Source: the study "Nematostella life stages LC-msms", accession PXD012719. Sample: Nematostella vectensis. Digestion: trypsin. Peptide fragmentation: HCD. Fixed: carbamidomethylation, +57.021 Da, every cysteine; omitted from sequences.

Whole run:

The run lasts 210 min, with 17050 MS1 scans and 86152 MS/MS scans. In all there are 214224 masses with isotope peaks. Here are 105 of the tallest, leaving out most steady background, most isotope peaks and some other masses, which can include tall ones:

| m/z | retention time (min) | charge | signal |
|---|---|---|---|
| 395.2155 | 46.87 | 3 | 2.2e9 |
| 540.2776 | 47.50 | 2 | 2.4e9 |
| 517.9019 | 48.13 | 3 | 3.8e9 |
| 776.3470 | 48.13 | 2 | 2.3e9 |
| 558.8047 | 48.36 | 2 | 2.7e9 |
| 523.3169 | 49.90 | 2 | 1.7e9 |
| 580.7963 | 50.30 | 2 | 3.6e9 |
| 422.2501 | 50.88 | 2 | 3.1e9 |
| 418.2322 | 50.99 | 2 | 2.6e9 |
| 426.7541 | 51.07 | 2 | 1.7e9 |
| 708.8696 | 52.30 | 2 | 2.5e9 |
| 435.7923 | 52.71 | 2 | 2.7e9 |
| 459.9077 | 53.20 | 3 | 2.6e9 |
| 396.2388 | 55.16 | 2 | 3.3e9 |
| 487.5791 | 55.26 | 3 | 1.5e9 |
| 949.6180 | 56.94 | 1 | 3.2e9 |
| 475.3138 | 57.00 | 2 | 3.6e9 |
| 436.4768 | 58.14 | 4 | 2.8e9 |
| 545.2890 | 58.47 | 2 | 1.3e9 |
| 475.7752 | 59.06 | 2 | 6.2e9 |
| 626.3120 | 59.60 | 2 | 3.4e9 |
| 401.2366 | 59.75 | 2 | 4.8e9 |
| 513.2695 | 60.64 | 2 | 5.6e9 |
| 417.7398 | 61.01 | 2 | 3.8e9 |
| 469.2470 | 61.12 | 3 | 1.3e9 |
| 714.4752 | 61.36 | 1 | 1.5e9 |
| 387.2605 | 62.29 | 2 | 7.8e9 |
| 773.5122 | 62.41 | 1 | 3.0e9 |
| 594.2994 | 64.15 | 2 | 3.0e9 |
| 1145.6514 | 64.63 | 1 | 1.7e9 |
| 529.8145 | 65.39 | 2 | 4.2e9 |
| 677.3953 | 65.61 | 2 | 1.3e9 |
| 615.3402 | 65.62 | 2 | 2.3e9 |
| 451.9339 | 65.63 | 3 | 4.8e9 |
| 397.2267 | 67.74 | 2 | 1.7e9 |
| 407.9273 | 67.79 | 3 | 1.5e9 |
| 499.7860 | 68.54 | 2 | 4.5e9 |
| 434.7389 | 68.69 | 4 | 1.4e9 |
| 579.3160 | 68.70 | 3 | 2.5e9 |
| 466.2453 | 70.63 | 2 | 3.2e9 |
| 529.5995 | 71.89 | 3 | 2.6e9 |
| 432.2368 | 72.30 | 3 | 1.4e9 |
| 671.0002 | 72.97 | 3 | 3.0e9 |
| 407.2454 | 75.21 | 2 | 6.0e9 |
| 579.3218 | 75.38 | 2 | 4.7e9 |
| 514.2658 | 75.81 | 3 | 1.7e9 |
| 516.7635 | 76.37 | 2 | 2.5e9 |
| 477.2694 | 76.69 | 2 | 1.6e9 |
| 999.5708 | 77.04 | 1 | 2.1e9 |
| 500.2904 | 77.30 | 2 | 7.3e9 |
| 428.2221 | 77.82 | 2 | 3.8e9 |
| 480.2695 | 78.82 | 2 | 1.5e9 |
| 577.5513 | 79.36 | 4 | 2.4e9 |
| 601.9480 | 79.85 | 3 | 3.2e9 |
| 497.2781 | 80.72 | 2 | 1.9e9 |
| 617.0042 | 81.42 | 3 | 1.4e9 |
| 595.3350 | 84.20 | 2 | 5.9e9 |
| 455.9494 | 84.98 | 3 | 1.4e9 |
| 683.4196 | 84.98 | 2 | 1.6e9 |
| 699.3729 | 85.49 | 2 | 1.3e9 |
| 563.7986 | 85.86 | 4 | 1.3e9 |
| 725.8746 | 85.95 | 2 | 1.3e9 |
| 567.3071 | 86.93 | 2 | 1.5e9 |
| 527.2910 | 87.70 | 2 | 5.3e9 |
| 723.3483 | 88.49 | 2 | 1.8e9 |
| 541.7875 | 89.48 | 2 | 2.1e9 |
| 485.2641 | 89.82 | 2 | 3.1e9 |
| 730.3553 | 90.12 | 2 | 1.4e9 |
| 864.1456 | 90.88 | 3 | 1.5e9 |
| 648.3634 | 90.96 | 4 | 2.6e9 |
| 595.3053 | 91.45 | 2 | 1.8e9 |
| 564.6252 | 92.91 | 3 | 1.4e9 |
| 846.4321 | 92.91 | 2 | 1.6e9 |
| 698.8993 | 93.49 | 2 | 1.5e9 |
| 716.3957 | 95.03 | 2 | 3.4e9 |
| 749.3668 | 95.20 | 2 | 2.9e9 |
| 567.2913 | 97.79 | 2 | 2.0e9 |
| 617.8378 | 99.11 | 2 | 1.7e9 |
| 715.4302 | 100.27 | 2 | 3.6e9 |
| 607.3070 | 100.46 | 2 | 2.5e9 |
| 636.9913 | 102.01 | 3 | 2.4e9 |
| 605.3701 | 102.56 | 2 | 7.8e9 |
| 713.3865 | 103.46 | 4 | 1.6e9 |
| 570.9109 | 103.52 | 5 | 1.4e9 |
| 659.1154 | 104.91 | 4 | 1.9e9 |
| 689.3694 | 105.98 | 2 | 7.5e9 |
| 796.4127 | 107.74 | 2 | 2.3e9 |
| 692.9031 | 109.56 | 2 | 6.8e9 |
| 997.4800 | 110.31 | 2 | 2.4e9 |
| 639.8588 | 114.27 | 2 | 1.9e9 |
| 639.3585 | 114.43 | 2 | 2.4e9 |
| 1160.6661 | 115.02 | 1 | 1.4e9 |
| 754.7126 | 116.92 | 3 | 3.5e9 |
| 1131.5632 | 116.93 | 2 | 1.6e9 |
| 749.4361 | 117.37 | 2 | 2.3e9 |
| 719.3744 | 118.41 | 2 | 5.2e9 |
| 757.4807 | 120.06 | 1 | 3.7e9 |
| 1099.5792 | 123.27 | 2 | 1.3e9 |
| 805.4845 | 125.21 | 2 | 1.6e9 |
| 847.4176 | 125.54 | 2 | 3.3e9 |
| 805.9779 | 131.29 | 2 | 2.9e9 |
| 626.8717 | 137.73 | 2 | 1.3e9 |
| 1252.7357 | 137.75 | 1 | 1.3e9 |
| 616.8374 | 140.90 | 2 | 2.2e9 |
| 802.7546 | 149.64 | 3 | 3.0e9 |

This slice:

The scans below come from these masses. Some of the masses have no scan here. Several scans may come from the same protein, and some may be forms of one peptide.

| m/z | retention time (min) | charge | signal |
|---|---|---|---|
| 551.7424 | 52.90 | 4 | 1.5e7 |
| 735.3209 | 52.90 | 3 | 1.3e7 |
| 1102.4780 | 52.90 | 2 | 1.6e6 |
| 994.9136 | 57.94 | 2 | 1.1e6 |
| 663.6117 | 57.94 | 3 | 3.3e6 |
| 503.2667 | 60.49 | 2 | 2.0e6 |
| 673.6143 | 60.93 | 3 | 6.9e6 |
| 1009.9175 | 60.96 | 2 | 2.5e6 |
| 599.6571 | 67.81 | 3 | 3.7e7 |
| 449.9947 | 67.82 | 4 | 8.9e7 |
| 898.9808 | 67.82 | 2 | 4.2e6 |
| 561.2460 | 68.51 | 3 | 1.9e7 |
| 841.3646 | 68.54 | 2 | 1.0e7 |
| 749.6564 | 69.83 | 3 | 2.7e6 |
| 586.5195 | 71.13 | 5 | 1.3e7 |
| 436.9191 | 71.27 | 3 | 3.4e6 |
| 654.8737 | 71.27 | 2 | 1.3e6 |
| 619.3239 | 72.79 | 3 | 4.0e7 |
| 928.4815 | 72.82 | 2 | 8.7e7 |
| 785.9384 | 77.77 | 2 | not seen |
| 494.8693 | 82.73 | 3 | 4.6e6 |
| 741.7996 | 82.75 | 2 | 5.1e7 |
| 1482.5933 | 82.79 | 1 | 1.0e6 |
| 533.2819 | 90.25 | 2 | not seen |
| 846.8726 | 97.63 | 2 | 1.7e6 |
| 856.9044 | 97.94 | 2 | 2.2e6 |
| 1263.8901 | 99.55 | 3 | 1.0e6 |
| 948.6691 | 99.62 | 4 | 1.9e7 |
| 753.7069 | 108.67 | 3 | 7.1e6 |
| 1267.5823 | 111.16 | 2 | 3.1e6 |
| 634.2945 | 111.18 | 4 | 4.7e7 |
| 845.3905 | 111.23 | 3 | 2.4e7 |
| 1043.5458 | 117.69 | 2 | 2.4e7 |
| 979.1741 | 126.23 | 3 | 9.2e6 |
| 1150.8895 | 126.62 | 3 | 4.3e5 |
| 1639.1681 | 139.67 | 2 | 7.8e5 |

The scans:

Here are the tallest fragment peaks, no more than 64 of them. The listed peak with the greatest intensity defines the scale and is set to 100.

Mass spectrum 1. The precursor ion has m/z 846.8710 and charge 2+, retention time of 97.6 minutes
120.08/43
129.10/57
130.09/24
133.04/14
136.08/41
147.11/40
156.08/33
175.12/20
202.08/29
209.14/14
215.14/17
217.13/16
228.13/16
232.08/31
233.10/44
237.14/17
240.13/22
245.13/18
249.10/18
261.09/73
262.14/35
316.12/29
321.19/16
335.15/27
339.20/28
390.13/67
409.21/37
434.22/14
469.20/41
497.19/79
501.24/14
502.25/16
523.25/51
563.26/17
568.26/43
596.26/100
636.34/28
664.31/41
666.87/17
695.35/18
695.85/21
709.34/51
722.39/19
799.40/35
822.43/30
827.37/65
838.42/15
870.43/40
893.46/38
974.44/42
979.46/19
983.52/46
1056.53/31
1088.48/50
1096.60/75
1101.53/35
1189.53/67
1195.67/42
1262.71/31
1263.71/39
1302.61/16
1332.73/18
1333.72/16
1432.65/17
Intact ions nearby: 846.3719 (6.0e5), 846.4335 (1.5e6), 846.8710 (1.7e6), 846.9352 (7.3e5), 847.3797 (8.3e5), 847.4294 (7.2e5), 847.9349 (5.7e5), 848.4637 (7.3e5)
Best match: MEELTNFYTEVCR via the M+1 peak
Estimated confidence: 99%
Not ruled out: nothing close
Peak assignments: F immonium 120.08, C(cam) immonium 133.04, Y immonium 136.08, y1 175.12, a2 233.10, b2 261.09, y2 335.15, b3 390.13, y3 434.22, y4 563.26, y5 664.31, y6 827.37, y7 974.44, y8 1088.48, y9 1189.53, y10 1302.61

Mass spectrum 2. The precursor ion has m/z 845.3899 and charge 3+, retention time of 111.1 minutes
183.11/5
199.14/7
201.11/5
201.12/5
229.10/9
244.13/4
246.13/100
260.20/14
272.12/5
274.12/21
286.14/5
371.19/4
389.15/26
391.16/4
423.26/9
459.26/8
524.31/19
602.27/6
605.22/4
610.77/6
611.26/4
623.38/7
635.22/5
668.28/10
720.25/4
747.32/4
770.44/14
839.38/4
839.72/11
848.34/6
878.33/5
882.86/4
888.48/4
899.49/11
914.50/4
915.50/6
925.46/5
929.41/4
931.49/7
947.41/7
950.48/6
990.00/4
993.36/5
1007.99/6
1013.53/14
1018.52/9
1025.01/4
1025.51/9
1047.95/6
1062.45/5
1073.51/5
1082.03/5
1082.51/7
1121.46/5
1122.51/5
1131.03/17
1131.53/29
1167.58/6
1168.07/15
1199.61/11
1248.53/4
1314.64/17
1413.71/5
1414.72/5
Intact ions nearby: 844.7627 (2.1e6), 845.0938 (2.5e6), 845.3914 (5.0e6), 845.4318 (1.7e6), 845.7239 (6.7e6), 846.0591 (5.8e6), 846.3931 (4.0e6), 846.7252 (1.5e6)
Best match: CIDMDKDDKVDWNEFVTYLK
Estimated confidence: 99%
Not ruled out: nothing close
Peak assignments: internal VT-H2O 183.11, internal VT 201.12, internal DK 244.13, a2 246.13, y2 260.20, b2 274.12, b3 389.15, internal NEF 391.16, y3 423.26, y4 524.31, b10++ 610.77, y5 623.38, b5 635.22, b11++ 668.28, y6 770.44, prec-NH3+++ 839.72, b7 878.33, b14++ 882.86, y7 899.49, y15++ 950.48, b8 993.36, y16++ 1007.99, y8 1013.53, b17-NH3++ 1047.95, y17++ 1073.51, b9 1121.46, y18-NH3++ 1122.51, y18++ 1131.03, y18++ M+1 1131.53, y9 1199.61, y10 1314.64, y11 1413.71, y11 M+1 1414.72

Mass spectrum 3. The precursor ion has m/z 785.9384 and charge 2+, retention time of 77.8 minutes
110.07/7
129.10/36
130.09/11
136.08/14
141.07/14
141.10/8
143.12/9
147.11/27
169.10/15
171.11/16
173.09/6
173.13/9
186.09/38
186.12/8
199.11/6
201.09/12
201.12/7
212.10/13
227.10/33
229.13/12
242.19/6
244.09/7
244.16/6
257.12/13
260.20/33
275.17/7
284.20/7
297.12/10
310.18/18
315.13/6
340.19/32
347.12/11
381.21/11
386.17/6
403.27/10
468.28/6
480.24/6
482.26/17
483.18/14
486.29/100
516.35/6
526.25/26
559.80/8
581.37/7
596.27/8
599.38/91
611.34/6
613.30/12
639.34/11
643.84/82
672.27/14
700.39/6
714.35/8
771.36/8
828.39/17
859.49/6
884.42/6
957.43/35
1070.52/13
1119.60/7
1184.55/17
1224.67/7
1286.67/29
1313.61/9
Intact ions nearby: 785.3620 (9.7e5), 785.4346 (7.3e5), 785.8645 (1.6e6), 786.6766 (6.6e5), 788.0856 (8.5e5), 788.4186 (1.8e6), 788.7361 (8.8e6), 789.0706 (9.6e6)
Best match: GLIPAMQDEVIKQK via the M+1 peak
Estimated confidence: 99%
Not ruled out: nothing close
Peak assignments: y1-H2O 129.10, y1-NH3 130.09, a2 143.12, y1 147.11, b2 171.11, y2 275.17, b3 284.20, y3 403.27, y4 516.35, y9++ 559.80, y11++ 643.84, internal PAMQDE 672.27, y12++ 700.39, y7 859.49, y11 1286.67

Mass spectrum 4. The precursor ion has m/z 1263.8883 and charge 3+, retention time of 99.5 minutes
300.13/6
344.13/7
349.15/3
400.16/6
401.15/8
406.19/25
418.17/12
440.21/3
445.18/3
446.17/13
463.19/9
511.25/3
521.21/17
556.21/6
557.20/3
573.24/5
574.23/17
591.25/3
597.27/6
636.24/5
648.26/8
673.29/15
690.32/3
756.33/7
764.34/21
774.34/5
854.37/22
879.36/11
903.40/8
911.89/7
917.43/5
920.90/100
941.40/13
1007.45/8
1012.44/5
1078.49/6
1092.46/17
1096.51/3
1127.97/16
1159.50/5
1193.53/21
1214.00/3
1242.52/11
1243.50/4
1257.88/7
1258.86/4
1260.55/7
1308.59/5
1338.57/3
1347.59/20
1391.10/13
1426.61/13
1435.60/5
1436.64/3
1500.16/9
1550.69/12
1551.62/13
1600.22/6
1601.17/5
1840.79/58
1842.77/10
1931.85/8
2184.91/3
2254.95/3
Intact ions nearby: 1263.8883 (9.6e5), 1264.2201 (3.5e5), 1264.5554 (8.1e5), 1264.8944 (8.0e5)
Best match: QNGYQVTFASPLGGDAPMDPGSYQDWKDKDDACR
Estimated confidence: 99%
Not ruled out: nothing close
Peak assignments: b3 300.13, internal PMD 344.13, internal GYQ 349.15, internal MDPG 401.15, y3 406.19, internal PLGGD 440.21, b4-H2O 445.18, b4-NH3 446.17, b4 463.19, internal PLGGDA 511.25, y4 521.21, b5-H2O 573.24, b5-NH3 574.23, b5 591.25, y9++ 597.27, y5 636.24, internal PGSYQD 648.26, b6-NH3 673.29, b6 690.32, y6 764.34, b7-NH3 774.34, y7 879.36, y15-H2O++ 911.89, y15++ 920.90, y8 1007.45, b10-H2O 1078.49, y18++ 1092.46, b10 1096.51, y19++ 1127.97, y21++ 1214.00, y22++ 1242.52, prec-H2O+++ 1257.88, y24-H2O++ 1338.57, y24++ 1347.59, y25++ 1391.10, y26++ 1426.61, y11 1436.64, y27++ 1500.16, y28++ 1550.69, y29++ 1600.22, y15 1840.79, b19-H2O 1931.85, y19 2254.95

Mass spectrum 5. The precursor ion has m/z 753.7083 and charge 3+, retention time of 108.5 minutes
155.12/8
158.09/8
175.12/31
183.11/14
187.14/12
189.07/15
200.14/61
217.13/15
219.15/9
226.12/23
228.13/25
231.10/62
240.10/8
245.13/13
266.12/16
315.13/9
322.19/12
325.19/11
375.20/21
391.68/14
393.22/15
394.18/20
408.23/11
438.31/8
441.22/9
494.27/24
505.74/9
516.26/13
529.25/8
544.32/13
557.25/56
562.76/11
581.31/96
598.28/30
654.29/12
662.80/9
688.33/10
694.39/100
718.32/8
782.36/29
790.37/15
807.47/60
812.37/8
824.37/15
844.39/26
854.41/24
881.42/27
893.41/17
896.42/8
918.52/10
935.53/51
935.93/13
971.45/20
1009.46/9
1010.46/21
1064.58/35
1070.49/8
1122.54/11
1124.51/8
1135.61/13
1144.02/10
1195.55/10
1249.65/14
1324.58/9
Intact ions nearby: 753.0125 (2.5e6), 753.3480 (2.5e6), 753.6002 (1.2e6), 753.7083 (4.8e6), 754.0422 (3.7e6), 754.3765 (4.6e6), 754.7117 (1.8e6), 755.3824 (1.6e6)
Best match: AGHQYPQVENAEQLLSTAFR
Estimated confidence: 99%
Not ruled out: nothing close
Peak assignments: y1-NH3 158.09, y1 175.12, internal QV-CO 200.14, internal PQ 226.12, internal QV 228.13, b3 266.12, internal ENA 315.13, y2 322.19, internal PQV 325.19, b7++ 391.68, y3 393.22, b4 394.18, b8++ 441.22, y4 494.27, b9++ 505.74, a5 529.25, b5 557.25, b10++ 562.76, y5 581.31, b11++ 598.28, b6 654.29, b12++ 662.80, y6 694.39, b13-NH3++ 718.32, b7 782.36, y7 807.47, b8 881.42, y8 935.53, b9 1010.46, y9 1064.58, b10 1124.51, y10 1135.61, b11 1195.55, y11 1249.65, b12 1324.58

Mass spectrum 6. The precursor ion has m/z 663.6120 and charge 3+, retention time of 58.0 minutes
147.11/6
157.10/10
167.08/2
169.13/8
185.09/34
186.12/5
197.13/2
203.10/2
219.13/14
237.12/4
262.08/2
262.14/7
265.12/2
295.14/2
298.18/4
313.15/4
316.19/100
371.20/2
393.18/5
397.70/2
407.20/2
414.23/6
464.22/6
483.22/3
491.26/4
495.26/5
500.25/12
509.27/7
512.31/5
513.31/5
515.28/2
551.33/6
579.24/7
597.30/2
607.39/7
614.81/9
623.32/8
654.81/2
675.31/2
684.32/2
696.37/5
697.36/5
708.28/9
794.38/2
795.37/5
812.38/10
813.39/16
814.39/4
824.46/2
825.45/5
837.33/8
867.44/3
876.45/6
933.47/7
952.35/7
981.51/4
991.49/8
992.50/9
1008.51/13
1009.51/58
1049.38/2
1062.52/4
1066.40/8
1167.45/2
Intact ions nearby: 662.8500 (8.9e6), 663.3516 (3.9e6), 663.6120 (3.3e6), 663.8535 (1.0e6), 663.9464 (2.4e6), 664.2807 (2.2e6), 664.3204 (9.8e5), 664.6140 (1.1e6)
Best match: GKEVTCFTNDEEDAMDK
Estimated confidence: 99%
Not ruled out: nothing close
Peak assignments: y1 147.11, b2 186.12, y2 262.14, y3 393.18, b4 414.23, y4 464.22, b5 515.28, y5 579.24, b6 675.31, y7 837.33, y8 952.35, y9-NH3 1049.38, y9 1066.40, y10 1167.45
Probably mixed in: GGKQEPSQPVPSL, 2+, precursor 662.35. Ions: y2 219.13, y3 316.19, b4 371.20, b5 500.25, y5 512.31, b8 812.38, y8 824.46, b10 1008.51

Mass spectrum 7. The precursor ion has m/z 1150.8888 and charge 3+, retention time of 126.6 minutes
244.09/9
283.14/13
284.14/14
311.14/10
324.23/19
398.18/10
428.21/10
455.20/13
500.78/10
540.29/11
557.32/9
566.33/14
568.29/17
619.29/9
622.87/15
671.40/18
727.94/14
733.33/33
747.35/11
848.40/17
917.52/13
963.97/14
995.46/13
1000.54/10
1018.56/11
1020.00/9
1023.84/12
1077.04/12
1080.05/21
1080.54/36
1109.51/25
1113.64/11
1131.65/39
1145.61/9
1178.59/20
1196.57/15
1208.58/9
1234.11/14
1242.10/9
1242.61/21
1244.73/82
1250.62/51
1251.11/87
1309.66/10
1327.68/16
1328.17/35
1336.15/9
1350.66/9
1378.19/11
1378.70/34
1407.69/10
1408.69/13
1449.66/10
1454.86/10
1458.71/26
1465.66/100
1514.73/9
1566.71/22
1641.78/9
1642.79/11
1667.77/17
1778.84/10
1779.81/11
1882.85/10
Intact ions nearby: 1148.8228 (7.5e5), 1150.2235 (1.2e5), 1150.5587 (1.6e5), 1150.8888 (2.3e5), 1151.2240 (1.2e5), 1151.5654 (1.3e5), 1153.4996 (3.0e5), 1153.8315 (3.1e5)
Best match: YFAPWN(deam)GIPEDPVTGSAHTVLGSYWSNQLNK via the M+1 peak
Estimated confidence: 50%
Not ruled out: YFAPWNGIPEDPVTGSAHTVLGSYWSNQLNK via the M+2 peak - 10%
Deamidation and a 13C precursor both add about 1 Da.
Peak assignments (best match): a2 283.14, b2 311.14, y20++ 1080.05, y20++ M+1 1080.54, y10 1196.57, y23-NH3++ 1242.10, y23-NH3++ M+1 1242.61, y23++ 1250.62, y11 1309.66, b27-H2O++ 1465.66

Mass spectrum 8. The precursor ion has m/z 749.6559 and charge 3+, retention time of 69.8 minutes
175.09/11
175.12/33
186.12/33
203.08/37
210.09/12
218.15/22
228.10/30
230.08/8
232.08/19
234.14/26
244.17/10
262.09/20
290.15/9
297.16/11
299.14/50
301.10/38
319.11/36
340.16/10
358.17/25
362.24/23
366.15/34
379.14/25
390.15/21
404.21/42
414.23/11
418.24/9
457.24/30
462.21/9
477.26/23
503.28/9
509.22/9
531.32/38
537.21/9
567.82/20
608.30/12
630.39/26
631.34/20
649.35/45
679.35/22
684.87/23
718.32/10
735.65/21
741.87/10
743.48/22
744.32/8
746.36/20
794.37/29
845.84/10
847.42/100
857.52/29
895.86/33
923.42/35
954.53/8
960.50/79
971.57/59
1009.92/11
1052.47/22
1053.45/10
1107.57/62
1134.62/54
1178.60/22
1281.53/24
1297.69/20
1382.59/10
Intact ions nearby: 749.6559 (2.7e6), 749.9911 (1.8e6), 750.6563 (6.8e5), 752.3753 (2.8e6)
Best match: (carb)-GKEVTCFTNDEEDAMDKSK
Estimated confidence: 70%
Not ruled out: GK(carb)EVTCFTNDEEDAMDKSK - 5%
These differ only in where the modification sits.
Peak assignments (best match): y2 234.14, b3-H2O 340.16, b3 358.17, y3 362.24, b4 457.24, y8++ 462.21, y4 477.26, y5 608.30, y6 679.35, b6 718.32, y7 794.37, y15++ 895.86, y8 923.42, y17++ 1009.92, y11 1281.53, y12 1382.59

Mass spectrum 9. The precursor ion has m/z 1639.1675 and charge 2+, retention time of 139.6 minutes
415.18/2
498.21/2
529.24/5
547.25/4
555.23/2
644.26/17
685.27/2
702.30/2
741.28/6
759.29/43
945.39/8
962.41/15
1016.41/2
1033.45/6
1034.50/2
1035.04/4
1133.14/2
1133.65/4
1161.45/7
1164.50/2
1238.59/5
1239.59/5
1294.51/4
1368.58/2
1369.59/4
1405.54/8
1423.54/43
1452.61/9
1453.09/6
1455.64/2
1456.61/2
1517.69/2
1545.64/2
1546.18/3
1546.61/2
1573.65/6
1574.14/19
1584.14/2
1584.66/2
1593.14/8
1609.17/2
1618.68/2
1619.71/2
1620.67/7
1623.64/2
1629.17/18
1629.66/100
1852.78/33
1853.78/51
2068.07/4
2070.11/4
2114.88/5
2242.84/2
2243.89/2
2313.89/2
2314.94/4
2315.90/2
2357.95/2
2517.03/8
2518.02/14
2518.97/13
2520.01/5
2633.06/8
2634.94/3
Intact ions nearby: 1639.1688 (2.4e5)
Best match: EGGERDDCLEFDSFYSGFMAPYFGCYR via the M+2 peak
Estimated confidence: 99%
Not ruled out: nothing close
Peak assignments: y3 498.21, b5 529.24, y4 555.23, b6 644.26, y5-NH3 685.27, y5 702.30, b7-H2O 741.28, b7 759.29, y7-NH3 945.39, y7 962.41, y8-NH3 1016.41, y8 1033.45, b10 1161.45, y9 1164.50, y11 1368.58, y11 M+1 1369.59, b12-H2O 1405.54, b12 1423.54, y12 1455.64, y26++ 1573.65, y26++ M+1 1574.14, y13 1618.68, prec-H2O++ 1629.17, prec-NH3++ 1629.66, y15 1852.78, y15 M+1 1853.78, y17 2114.88, b19 2242.84, y18 2243.89, b20 2313.89, y20 2517.03, y20 M+1 2518.02

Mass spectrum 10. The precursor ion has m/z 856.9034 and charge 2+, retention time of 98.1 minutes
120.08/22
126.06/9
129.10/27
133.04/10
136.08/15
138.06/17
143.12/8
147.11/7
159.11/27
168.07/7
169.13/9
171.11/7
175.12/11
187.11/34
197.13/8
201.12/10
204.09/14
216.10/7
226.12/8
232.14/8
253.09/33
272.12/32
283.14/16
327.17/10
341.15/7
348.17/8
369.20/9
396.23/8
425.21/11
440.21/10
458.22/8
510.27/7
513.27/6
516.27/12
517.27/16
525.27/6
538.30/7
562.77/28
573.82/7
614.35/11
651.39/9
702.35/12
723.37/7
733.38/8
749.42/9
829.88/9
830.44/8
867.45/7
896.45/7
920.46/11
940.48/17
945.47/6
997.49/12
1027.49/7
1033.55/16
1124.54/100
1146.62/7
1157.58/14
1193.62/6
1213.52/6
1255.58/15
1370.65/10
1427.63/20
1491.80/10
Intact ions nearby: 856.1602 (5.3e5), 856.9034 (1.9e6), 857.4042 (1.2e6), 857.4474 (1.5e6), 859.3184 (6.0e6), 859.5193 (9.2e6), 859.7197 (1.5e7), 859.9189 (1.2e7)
Best match: SVVGDMPCTDILYSR
Estimated confidence: 99%
Not ruled out: nothing close
Peak assignments: C(cam) immonium 133.04, Y immonium 136.08, a2 159.11, y1 175.12, b2 187.11, internal VGD 272.12, y3 425.21, b5-H2O 440.21, b5 458.22, y4 538.30, y9++ 562.77, y5 651.39, y7 867.45, y8 1027.49, y9 1124.54, y10 1255.58, y12 1427.63

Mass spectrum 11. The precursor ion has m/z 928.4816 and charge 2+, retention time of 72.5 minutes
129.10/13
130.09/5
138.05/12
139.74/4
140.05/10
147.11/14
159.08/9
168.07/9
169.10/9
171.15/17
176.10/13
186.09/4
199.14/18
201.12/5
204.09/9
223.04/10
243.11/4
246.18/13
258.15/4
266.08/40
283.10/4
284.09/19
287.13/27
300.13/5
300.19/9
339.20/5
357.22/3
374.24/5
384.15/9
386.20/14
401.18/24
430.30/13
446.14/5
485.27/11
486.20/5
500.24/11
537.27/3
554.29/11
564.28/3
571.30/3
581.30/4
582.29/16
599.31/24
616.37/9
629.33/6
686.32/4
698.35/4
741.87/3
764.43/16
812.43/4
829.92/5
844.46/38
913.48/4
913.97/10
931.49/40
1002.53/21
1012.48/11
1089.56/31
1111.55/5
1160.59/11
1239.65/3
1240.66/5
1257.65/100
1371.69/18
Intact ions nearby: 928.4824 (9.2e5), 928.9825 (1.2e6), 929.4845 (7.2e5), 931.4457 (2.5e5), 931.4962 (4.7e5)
Best match: VVTGQNPASASPMGEAIVK
Estimated confidence: 99%
Not ruled out: nothing close
Peak assignments: y1-H2O 129.10, y1-NH3 130.09, y1 147.11, internal TG 159.08, internal PA 169.10, a2 171.15, internal GQ 186.09, b2 199.14, internal VT 201.12, internal QN 243.11, y2 246.18, internal VTG 258.15, internal TGQ 287.13, internal GQN 300.13, b3 300.19, b4-H2O 339.20, b4 357.22, internal VTGQ 386.20, internal TGQN 401.18, y4 430.30, b5 485.27, internal PMGEA 486.20, b6-H2O 581.30, b6-NH3 582.29, b6 599.31, y6 616.37, y13++ 629.33, y15-NH3++ 741.87, y8 844.46, y9-H2O 913.48, y9 931.49, y10 1002.53, y11 1089.56, y12 1160.59, y13-H2O 1239.65, y13 1257.65, y14 1371.69

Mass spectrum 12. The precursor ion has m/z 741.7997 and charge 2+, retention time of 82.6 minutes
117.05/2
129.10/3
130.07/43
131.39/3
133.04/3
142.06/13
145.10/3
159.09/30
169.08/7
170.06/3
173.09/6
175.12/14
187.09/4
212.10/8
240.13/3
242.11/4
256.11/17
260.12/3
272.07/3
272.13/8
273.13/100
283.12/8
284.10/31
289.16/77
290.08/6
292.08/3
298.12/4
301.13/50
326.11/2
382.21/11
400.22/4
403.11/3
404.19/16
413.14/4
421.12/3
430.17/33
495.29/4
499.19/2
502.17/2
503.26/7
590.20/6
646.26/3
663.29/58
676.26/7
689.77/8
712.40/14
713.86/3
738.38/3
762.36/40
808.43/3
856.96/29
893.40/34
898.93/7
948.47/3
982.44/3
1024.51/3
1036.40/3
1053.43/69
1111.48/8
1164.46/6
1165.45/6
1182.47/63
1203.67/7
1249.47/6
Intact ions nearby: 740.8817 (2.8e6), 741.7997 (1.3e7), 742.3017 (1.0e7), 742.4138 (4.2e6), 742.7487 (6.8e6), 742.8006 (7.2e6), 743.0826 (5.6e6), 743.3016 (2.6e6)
Best match: NWECMVCVDNR
Estimated confidence: 99%
Not ruled out: nothing close
Peak assignments: C(cam) immonium 133.04, W immonium 159.09, y1 175.12, internal EC-H2O 272.07, y2-NH3 272.13, a2 273.13, b2-H2O 283.12, b2-NH3 284.10, y2 289.16, internal EC 290.08, internal CM 292.08, b2 301.13, internal ECM-H2O 403.11, y3 404.19, b3-NH3 413.14, internal ECM 421.12, b3 430.17, y4 503.26, b4 590.20, y5-NH3 646.26, y5 663.29, y10-NH3++ 676.26, y6 762.36, y7 893.40, y8-NH3 1036.40, y8 1053.43, y9-H2O 1164.46, y9-NH3 1165.45, y9 1182.47

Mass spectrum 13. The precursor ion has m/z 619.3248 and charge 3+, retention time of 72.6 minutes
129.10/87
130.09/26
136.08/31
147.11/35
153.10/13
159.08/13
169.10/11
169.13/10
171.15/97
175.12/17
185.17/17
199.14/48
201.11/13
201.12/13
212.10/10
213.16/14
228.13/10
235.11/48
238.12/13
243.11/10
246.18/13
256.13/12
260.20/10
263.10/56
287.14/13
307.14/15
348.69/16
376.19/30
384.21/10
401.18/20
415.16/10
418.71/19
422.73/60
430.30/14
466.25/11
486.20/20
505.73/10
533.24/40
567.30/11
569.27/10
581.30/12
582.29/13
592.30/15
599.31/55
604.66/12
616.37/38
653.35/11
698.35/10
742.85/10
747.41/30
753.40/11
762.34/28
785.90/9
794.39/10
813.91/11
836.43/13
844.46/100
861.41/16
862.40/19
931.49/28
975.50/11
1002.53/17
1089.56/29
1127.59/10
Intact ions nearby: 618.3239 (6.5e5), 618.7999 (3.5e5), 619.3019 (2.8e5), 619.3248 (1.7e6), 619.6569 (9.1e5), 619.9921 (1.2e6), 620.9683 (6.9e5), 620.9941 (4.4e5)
The same neutral mass as scan 11, in a different charge state and at about the same time. Recurring here: scan 11's y1, y2, y4, y6, y8, y9, y10 and y11.
Best match: VVTGQNPASASPMGEAIVK
Estimated confidence: 99%
Not ruled out: nothing close
Peak assignments: y1-H2O 129.10, y1-NH3 130.09, y1 147.11, internal TG 159.08, internal PA 169.10, a2 171.15, internal IV-CO 185.17, b2 199.14, internal VT 201.12, internal NP 212.10, internal IV 213.16, internal PAS-H2O 238.12, internal QN 243.11, y2 246.18, internal PAS 256.13, internal TGQ 287.14, internal TGQN 401.18, internal PMGE 415.16, y8++ 422.73, y4 430.30, y9++ 466.25, internal PMGEA 486.20, b6-H2O 581.30, b6-NH3 582.29, b6 599.31, y6 616.37, y7 747.41, b9-H2O 836.43, y8 844.46, y9 931.49, y10 1002.53, y11 1089.56

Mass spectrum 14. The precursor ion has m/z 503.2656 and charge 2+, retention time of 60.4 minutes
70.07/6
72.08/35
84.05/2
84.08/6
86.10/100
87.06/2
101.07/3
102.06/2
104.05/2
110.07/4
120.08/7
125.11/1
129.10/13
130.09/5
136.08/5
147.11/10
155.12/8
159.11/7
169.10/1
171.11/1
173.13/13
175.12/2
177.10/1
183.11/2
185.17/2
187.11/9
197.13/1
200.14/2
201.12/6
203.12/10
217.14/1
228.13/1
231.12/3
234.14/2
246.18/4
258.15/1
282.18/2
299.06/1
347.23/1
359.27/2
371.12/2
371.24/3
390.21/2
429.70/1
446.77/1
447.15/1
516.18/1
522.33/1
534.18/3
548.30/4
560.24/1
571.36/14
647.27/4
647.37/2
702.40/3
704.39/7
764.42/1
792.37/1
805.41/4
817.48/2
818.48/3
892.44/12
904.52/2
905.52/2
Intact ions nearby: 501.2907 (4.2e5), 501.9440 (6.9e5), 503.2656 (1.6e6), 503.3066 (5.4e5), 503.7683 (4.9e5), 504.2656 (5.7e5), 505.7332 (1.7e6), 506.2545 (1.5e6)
Best match: LSN(-nh3)GEYLVK
Estimated confidence: 70%
Not ruled out: nothing close
Peak assignments: V immonium 72.08, E-H2O immonium 84.05, K-NH3 immonium 84.08, L/I immonium 86.10, E immonium 102.06, y1-H2O 129.10, y1-NH3 130.09, Y immonium 136.08, y1 147.11, a2 173.13, b2-H2O 183.11, b2 201.12, y2 246.18, y3 359.27, internal SN(-nh3)GE 371.12, internal N(-nh3)GEY 447.15, y4 522.33, b6 647.27, y7 805.41, y8 892.44

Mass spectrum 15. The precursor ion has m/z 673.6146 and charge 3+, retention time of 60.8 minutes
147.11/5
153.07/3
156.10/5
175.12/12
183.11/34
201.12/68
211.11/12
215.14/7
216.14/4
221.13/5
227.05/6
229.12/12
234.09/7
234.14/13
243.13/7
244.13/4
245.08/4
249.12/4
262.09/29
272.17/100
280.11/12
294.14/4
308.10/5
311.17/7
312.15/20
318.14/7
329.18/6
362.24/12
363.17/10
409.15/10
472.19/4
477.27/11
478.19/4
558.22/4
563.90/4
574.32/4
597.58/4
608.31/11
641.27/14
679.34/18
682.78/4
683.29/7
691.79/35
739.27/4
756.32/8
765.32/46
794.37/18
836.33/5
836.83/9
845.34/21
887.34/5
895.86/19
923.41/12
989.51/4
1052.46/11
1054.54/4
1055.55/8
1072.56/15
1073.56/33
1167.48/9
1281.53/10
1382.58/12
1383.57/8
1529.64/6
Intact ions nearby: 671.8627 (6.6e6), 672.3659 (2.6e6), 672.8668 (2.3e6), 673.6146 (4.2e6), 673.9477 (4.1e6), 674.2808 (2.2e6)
Best match: EVTCFTNDEEDAMDKSK
Estimated confidence: 99%
Not ruled out: nothing close
Peak assignments: y1 147.11, a2 201.12, b2-H2O 211.11, y2-H2O 216.14, internal FT-CO 221.13, b2 229.12, internal TC-CO 234.09, y2 234.14, internal DK 244.13, internal DE 245.08, internal FT 249.12, internal TC 262.09, internal CF-CO 280.11, internal CF 308.10, b3-H2O 312.15, y3 362.24, internal FTN 363.17, internal TCF 409.15, b4-H2O 472.19, y4 477.27, internal FTND 478.19, y14+++ 563.90, y15+++ 597.58, y5 608.31, y11++ 641.27, y6 679.34, y12-H2O++ 682.78, y12++ 691.79, y13-H2O++ 756.32, y13++ 765.32, y7 794.37, y14-H2O++ 836.33, y14-NH3++ 836.83, y14++ 845.34, y15++ 895.86, y8 923.41, y9 1052.46, y10 1167.48, y11 1281.53, y12 1382.58, y13 1529.64

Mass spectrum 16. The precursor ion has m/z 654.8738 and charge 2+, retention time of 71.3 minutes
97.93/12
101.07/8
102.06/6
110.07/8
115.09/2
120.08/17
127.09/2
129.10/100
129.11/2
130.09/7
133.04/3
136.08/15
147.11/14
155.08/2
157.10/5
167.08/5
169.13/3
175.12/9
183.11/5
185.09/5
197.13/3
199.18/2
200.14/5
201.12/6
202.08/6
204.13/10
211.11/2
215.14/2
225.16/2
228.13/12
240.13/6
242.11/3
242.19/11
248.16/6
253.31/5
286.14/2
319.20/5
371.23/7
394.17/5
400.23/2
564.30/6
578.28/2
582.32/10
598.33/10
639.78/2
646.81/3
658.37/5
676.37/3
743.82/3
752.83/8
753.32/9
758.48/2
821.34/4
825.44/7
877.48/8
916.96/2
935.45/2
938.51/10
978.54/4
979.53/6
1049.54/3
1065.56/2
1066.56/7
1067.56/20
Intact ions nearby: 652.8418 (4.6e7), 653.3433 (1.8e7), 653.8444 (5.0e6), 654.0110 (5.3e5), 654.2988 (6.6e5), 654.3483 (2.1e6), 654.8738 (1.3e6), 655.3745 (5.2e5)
Best match: LKELTEYLATK
Estimated confidence: 99%
Not ruled out: nothing close
Peak assignments: E immonium 102.06, y1-H2O 129.10, y1-NH3 130.09, Y immonium 136.08, y1 147.11, b2-NH3 225.16, b2 242.19, y2 248.16, y3 319.20, b3 371.23, y10++ 598.33, y7 825.44, y8 938.51, y9-H2O 1049.54, y9 1067.56

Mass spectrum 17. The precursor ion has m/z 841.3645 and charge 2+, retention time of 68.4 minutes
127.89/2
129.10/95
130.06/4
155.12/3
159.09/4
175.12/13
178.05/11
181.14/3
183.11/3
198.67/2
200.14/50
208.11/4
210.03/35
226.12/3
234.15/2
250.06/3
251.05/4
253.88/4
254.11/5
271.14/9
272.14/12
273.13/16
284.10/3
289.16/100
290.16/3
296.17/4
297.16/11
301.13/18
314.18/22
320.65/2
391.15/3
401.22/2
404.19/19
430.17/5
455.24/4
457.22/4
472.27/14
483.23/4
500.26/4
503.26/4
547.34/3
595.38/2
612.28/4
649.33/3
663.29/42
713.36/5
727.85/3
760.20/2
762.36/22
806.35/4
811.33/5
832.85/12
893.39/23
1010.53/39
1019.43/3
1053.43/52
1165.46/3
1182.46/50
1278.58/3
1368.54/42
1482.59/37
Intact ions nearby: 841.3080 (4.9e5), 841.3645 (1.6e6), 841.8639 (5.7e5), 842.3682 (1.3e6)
Compared with scan 12, this peptide measures about 199.13 Da heavier. The peaks in common include that scan's y2, y3, y4, y5, y6, y7, y8 and y9. Moved by the same mass: that scan's b2 to 500.26 (b4 here).
Best match: AKNWECMVCVDNR
Estimated confidence: 99%
Not ruled out: nothing close
Peak assignments: W immonium 159.09, y1 175.12, b2-NH3 183.11, b2 200.14, y2-NH3 272.14, internal NW-CO 273.13, y2 289.16, b3-H2O 296.17, b3-NH3 297.16, internal NW 301.13, b3 314.18, internal CMV 391.15, y3 404.19, internal NWE 430.17, a4 472.27, b4-NH3 483.23, b4 500.26, y4 503.26, b5-NH3 612.28, y5 663.29, y6 762.36, prec-NH3++ 832.85, y7 893.39, y8 1053.43, y9 1182.46, y10 1368.54, y11 1482.59

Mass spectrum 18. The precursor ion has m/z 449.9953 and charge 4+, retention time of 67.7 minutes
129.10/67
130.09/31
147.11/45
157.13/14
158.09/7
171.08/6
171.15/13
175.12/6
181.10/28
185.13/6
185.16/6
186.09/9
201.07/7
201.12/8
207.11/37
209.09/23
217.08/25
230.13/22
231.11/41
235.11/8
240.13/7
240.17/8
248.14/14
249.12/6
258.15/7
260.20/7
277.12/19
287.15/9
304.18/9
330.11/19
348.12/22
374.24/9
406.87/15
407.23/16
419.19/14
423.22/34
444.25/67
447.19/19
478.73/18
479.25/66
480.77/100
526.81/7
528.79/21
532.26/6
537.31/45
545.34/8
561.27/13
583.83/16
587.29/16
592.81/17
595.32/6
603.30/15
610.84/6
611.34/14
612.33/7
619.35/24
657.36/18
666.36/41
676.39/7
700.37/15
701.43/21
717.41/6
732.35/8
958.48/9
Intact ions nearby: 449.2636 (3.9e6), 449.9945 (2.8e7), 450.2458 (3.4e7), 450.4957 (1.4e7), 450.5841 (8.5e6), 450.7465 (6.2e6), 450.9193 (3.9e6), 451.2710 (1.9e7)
Best match: MSEVIANAEIKDVHIK
Estimated confidence: 99%
Not ruled out: nothing close
Peak assignments: y1-H2O 129.10, y1-NH3 130.09, y1 147.11, b2-H2O 201.07, y2 260.20, b3-H2O 330.11, b3 348.12, a4 419.19, b4 447.19, y9++ 526.81, y10++ 583.83, y11-NH3++ 610.84, y11++ 619.35

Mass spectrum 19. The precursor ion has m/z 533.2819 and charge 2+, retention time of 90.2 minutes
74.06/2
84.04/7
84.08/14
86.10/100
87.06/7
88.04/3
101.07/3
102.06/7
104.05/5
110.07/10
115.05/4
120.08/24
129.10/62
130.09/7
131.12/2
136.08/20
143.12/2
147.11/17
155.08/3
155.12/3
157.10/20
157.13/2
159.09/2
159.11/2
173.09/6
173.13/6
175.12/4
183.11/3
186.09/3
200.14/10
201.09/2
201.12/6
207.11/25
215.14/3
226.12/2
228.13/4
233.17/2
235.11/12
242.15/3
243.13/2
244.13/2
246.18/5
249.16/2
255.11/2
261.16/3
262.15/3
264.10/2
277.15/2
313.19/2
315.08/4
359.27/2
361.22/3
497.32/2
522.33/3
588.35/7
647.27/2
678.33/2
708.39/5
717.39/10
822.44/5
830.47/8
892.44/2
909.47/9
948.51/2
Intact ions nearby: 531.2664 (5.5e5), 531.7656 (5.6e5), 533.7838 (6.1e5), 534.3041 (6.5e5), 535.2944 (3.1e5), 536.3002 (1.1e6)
Best match: (carb)-LSNGEYLVK
Estimated confidence: 90%
Not ruled out: nothing close
Peak assignments: E-H2O immonium 84.04, K-NH3 immonium 84.08, L/I immonium 86.10, N immonium 87.06, E immonium 102.06, a1 129.10, y1-NH3 130.09, Y immonium 136.08, y1 147.11, b1 157.10, b2-H2O 226.12, b2 244.13, y2 246.18, internal YL-CO 249.16, internal YL 277.15, y3 359.27, y4 522.33, y6 708.39, y7 822.44, y8-NH3 892.44, y8 909.47

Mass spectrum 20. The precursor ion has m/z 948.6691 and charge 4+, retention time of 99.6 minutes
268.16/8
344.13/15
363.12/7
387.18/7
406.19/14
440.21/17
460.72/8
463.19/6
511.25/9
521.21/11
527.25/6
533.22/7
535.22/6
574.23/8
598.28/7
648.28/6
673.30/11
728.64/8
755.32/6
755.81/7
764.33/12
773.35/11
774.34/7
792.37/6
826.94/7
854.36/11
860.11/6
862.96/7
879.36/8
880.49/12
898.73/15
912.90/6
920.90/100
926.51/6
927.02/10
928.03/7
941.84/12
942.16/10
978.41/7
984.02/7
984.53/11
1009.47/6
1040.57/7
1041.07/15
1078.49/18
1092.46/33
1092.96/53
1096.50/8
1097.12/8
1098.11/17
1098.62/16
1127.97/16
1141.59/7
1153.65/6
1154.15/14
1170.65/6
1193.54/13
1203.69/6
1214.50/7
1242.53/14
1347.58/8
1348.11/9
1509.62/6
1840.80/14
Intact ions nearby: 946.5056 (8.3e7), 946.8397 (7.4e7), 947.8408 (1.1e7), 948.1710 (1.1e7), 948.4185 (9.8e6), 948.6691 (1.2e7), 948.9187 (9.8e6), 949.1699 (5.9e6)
Best match: QNGYQVTFASPLGGDAPMDPGSYQDWKDKDDACR via the M+2 peak
Estimated confidence: 90%
Not ruled out: nothing close
Peak assignments: internal PLG 268.16, internal PMD 344.13, y3 406.19, internal PLGGD 440.21, b4 463.19, internal PLGGDA 511.25, y4 521.21, b5-NH3 574.23, b6-NH3 673.30, y18+++ 728.64, y6 764.33, b7-H2O 773.35, b7-NH3 774.34, y7 879.36, y24+++ 898.73, y15++ 920.90, y16++ 978.41, b9 1009.47, b10-H2O 1078.49, y18++ 1092.46, y18++ M+1 1092.96, b10 1096.50, y19++ 1127.97, y24++ 1347.58, y15 1840.80

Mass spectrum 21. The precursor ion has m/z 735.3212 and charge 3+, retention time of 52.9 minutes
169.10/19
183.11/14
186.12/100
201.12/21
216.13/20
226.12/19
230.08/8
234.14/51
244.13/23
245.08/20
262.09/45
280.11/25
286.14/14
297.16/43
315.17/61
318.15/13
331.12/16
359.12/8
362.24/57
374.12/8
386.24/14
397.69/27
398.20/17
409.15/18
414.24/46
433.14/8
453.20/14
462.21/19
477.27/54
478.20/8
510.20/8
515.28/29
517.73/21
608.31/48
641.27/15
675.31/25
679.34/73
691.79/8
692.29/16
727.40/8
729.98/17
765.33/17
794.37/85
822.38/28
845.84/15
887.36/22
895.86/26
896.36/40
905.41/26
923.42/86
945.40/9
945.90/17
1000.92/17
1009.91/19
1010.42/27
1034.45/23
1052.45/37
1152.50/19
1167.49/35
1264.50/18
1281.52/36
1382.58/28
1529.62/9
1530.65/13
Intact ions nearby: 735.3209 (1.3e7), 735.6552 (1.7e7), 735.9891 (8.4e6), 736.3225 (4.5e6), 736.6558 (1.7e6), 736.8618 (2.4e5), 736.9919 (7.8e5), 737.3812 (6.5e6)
Against scan 15, this peptide measures about 185.12 Da heavier. The peaks in common include that scan's y7, y9, y10, y12, y12++, y13, y13++ and y15++. Shifted by that mass: scan 15's b2 to 414.24 (b4 here).
Best match: GKEVTCFTNDEEDAMDKSK
Estimated confidence: 99%
Not ruled out: nothing close
Peak assignments: b2-NH3 169.10, internal VT-H2O 183.11, b2 186.12, internal VT 201.12, y2-H2O 216.13, internal ND 230.08, y2 234.14, internal DK 244.13, internal DE 245.08, internal TC 262.09, b3-H2O 297.16, b3 315.17, internal TND 331.12, internal NDE 359.12, y3 362.24, internal DEE 374.12, a4 386.24, y7++ 397.69, internal TCF 409.15, b4 414.24, internal DAMD 433.14, b8++ 462.21, y4 477.27, internal FTND 478.20, internal TCFT 510.20, b5 515.28, y9-H2O++ 517.73, y5 608.31, b11++ 641.27, b6 675.31, y6 679.34, y12++ 691.79, y13++ 765.33, y7 794.37, b7 822.38, y15-NH3++ 887.36, y15++ 895.86, y15++ M+1 896.36, b8-H2O 905.41, b8 923.42, y16++ 945.40, y16++ M+1 945.90, y17-H2O++ 1000.92, y17++ 1009.91, y17++ M+1 1010.42, y9-H2O 1034.45, y9 1052.45, b10 1152.50, y10 1167.49, b11-NH3 1264.50, y12 1382.58, y13 1529.62

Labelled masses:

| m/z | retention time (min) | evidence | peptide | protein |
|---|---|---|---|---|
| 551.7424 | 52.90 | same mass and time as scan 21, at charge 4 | GKEVTCFTNDEEDAMDKSK | a variant or close relative of DJ-1/PfpI domain-containing protein (A7SWG9) |
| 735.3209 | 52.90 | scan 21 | GKEVTCFTNDEEDAMDKSK | a variant or close relative of DJ-1/PfpI domain-containing protein (A7SWG9) |
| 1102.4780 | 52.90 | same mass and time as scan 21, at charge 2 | GKEVTCFTNDEEDAMDKSK | a variant or close relative of DJ-1/PfpI domain-containing protein (A7SWG9) |
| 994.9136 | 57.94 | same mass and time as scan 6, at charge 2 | GKEVTCFTNDEEDAMDK | a variant or close relative of DJ-1/PfpI domain-containing protein (A7SWG9) |
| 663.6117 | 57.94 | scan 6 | GKEVTCFTNDEEDAMDK | a variant or close relative of DJ-1/PfpI domain-containing protein (A7SWG9) |
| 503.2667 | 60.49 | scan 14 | LSN(-nh3)GEYLVK (uncertain) | DJ-1/PfpI domain-containing protein (A7SWG9), if the peptide is right |
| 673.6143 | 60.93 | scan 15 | EVTCFTNDEEDAMDKSK | a variant or close relative of DJ-1/PfpI domain-containing protein (A7SWG9) |
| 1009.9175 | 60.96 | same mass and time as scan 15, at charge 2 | EVTCFTNDEEDAMDKSK | a variant or close relative of DJ-1/PfpI domain-containing protein (A7SWG9) |
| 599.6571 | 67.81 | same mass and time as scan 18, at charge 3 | MSEVIANAEIKDVHIK | EF-hand domain-containing protein (A7SSK5) |
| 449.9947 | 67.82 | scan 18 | MSEVIANAEIKDVHIK | EF-hand domain-containing protein (A7SSK5) |
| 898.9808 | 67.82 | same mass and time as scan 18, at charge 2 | MSEVIANAEIKDVHIK | EF-hand domain-containing protein (A7SSK5) |
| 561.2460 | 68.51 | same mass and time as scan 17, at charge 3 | AKNWECMVCVDNR | DJ-1/PfpI domain-containing protein (A7SWG9) |
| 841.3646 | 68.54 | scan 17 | AKNWECMVCVDNR | DJ-1/PfpI domain-containing protein (A7SWG9) |
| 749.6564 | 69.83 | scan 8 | (carb)-GKEVTCFTNDEEDAMDKSK (uncertain) | a variant or close relative of DJ-1/PfpI domain-containing protein (A7SWG9), if the peptide is right |
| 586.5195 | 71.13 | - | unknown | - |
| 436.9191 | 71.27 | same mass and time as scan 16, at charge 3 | LKELTEYLATK | Calponin-homology (CH) domain-containing protein (A7SF38) |
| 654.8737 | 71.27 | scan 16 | LKELTEYLATK | Calponin-homology (CH) domain-containing protein (A7SF38) |
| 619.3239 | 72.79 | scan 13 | VVTGQNPASASPMGEAIVK | DJ-1/PfpI domain-containing protein (A7SWG9) |
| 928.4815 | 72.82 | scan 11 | VVTGQNPASASPMGEAIVK | DJ-1/PfpI domain-containing protein (A7SWG9) |
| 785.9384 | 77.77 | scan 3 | GLIPAMQDEVIKQK via the M+1 peak | EF-hand domain-containing protein (A7SSK5) |
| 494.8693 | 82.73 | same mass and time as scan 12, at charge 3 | NWECMVCVDNR | DJ-1/PfpI domain-containing protein (A7SWG9) |
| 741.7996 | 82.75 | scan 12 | NWECMVCVDNR | DJ-1/PfpI domain-containing protein (A7SWG9) |
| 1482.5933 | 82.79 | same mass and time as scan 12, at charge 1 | NWECMVCVDNR | DJ-1/PfpI domain-containing protein (A7SWG9) |
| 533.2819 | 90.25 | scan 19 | (carb)-LSNGEYLVK | DJ-1/PfpI domain-containing protein (A7SWG9) |
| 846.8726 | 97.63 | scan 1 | MEELTNFYTEVCR via the M+1 peak | Calponin-homology (CH) domain-containing protein (A7SF38) |
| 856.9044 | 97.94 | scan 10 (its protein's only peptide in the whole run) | SVVGDMPCTDILYSR | Phenazine biosynthesis-like domain-containing protein (A7S540) (rests on one peptide) |
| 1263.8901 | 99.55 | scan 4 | QNGYQVTFASPLGGDAPMDPGSYQDWKDKDDACR | DJ-1/PfpI domain-containing protein (A7SWG9) |
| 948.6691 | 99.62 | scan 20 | QNGYQVTFASPLGGDAPMDPGSYQDWKDKDDACR via the M+2 peak | DJ-1/PfpI domain-containing protein (A7SWG9) |
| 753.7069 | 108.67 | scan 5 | AGHQYPQVENAEQLLSTAFR | EF-hand domain-containing protein (A7SSK5) |
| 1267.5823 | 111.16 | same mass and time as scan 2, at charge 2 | CIDMDKDDKVDWNEFVTYLK | EF-hand domain-containing protein (A7SSK5) |
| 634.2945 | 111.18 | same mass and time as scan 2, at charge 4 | CIDMDKDDKVDWNEFVTYLK | EF-hand domain-containing protein (A7SSK5) |
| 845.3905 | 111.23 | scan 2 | CIDMDKDDKVDWNEFVTYLK | EF-hand domain-containing protein (A7SSK5) |
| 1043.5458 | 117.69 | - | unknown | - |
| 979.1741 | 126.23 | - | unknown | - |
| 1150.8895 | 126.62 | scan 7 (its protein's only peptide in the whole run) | YFAPWN(deam)GIPEDPVTGSAHTVLGSYWSNQLNK via the M+1 peak (uncertain) | Phenazine biosynthesis-like domain-containing protein (A7S540), if the peptide is right (rests on one peptide) |
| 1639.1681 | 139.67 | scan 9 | EGGERDDCLEFDSFYSGFMAPYFGCYR via the M+2 peak | EF-hand domain-containing protein (A7SSK5) |

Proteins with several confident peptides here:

- Scans 1 and 16: 2 peptides of Calponin-homology (CH) domain-containing protein (NEMVEDRAFT_v1g211305, A7SF38). These scans cover residues 1453-1465 and 2436-2446 of its 3031 residues.
- Scans 2, 3, 5, 9 and 18: 5 peptides of EF-hand domain-containing protein (NEMVEDRAFT_v1g247152, A7SSK5). These scans cover residues 34-49, 66-92, 102-121, 123-142 and 144-157 of its 176 residues.
- Scans 4, 6, 11, 12, 13, 15, 17, 19, 20 and 21: 8 peptides of DJ-1/PfpI domain-containing protein (NEMVEDRAFT_v1g231045, A7SWG9) or of its close relatives. Scans 8 and 14 may belong here too.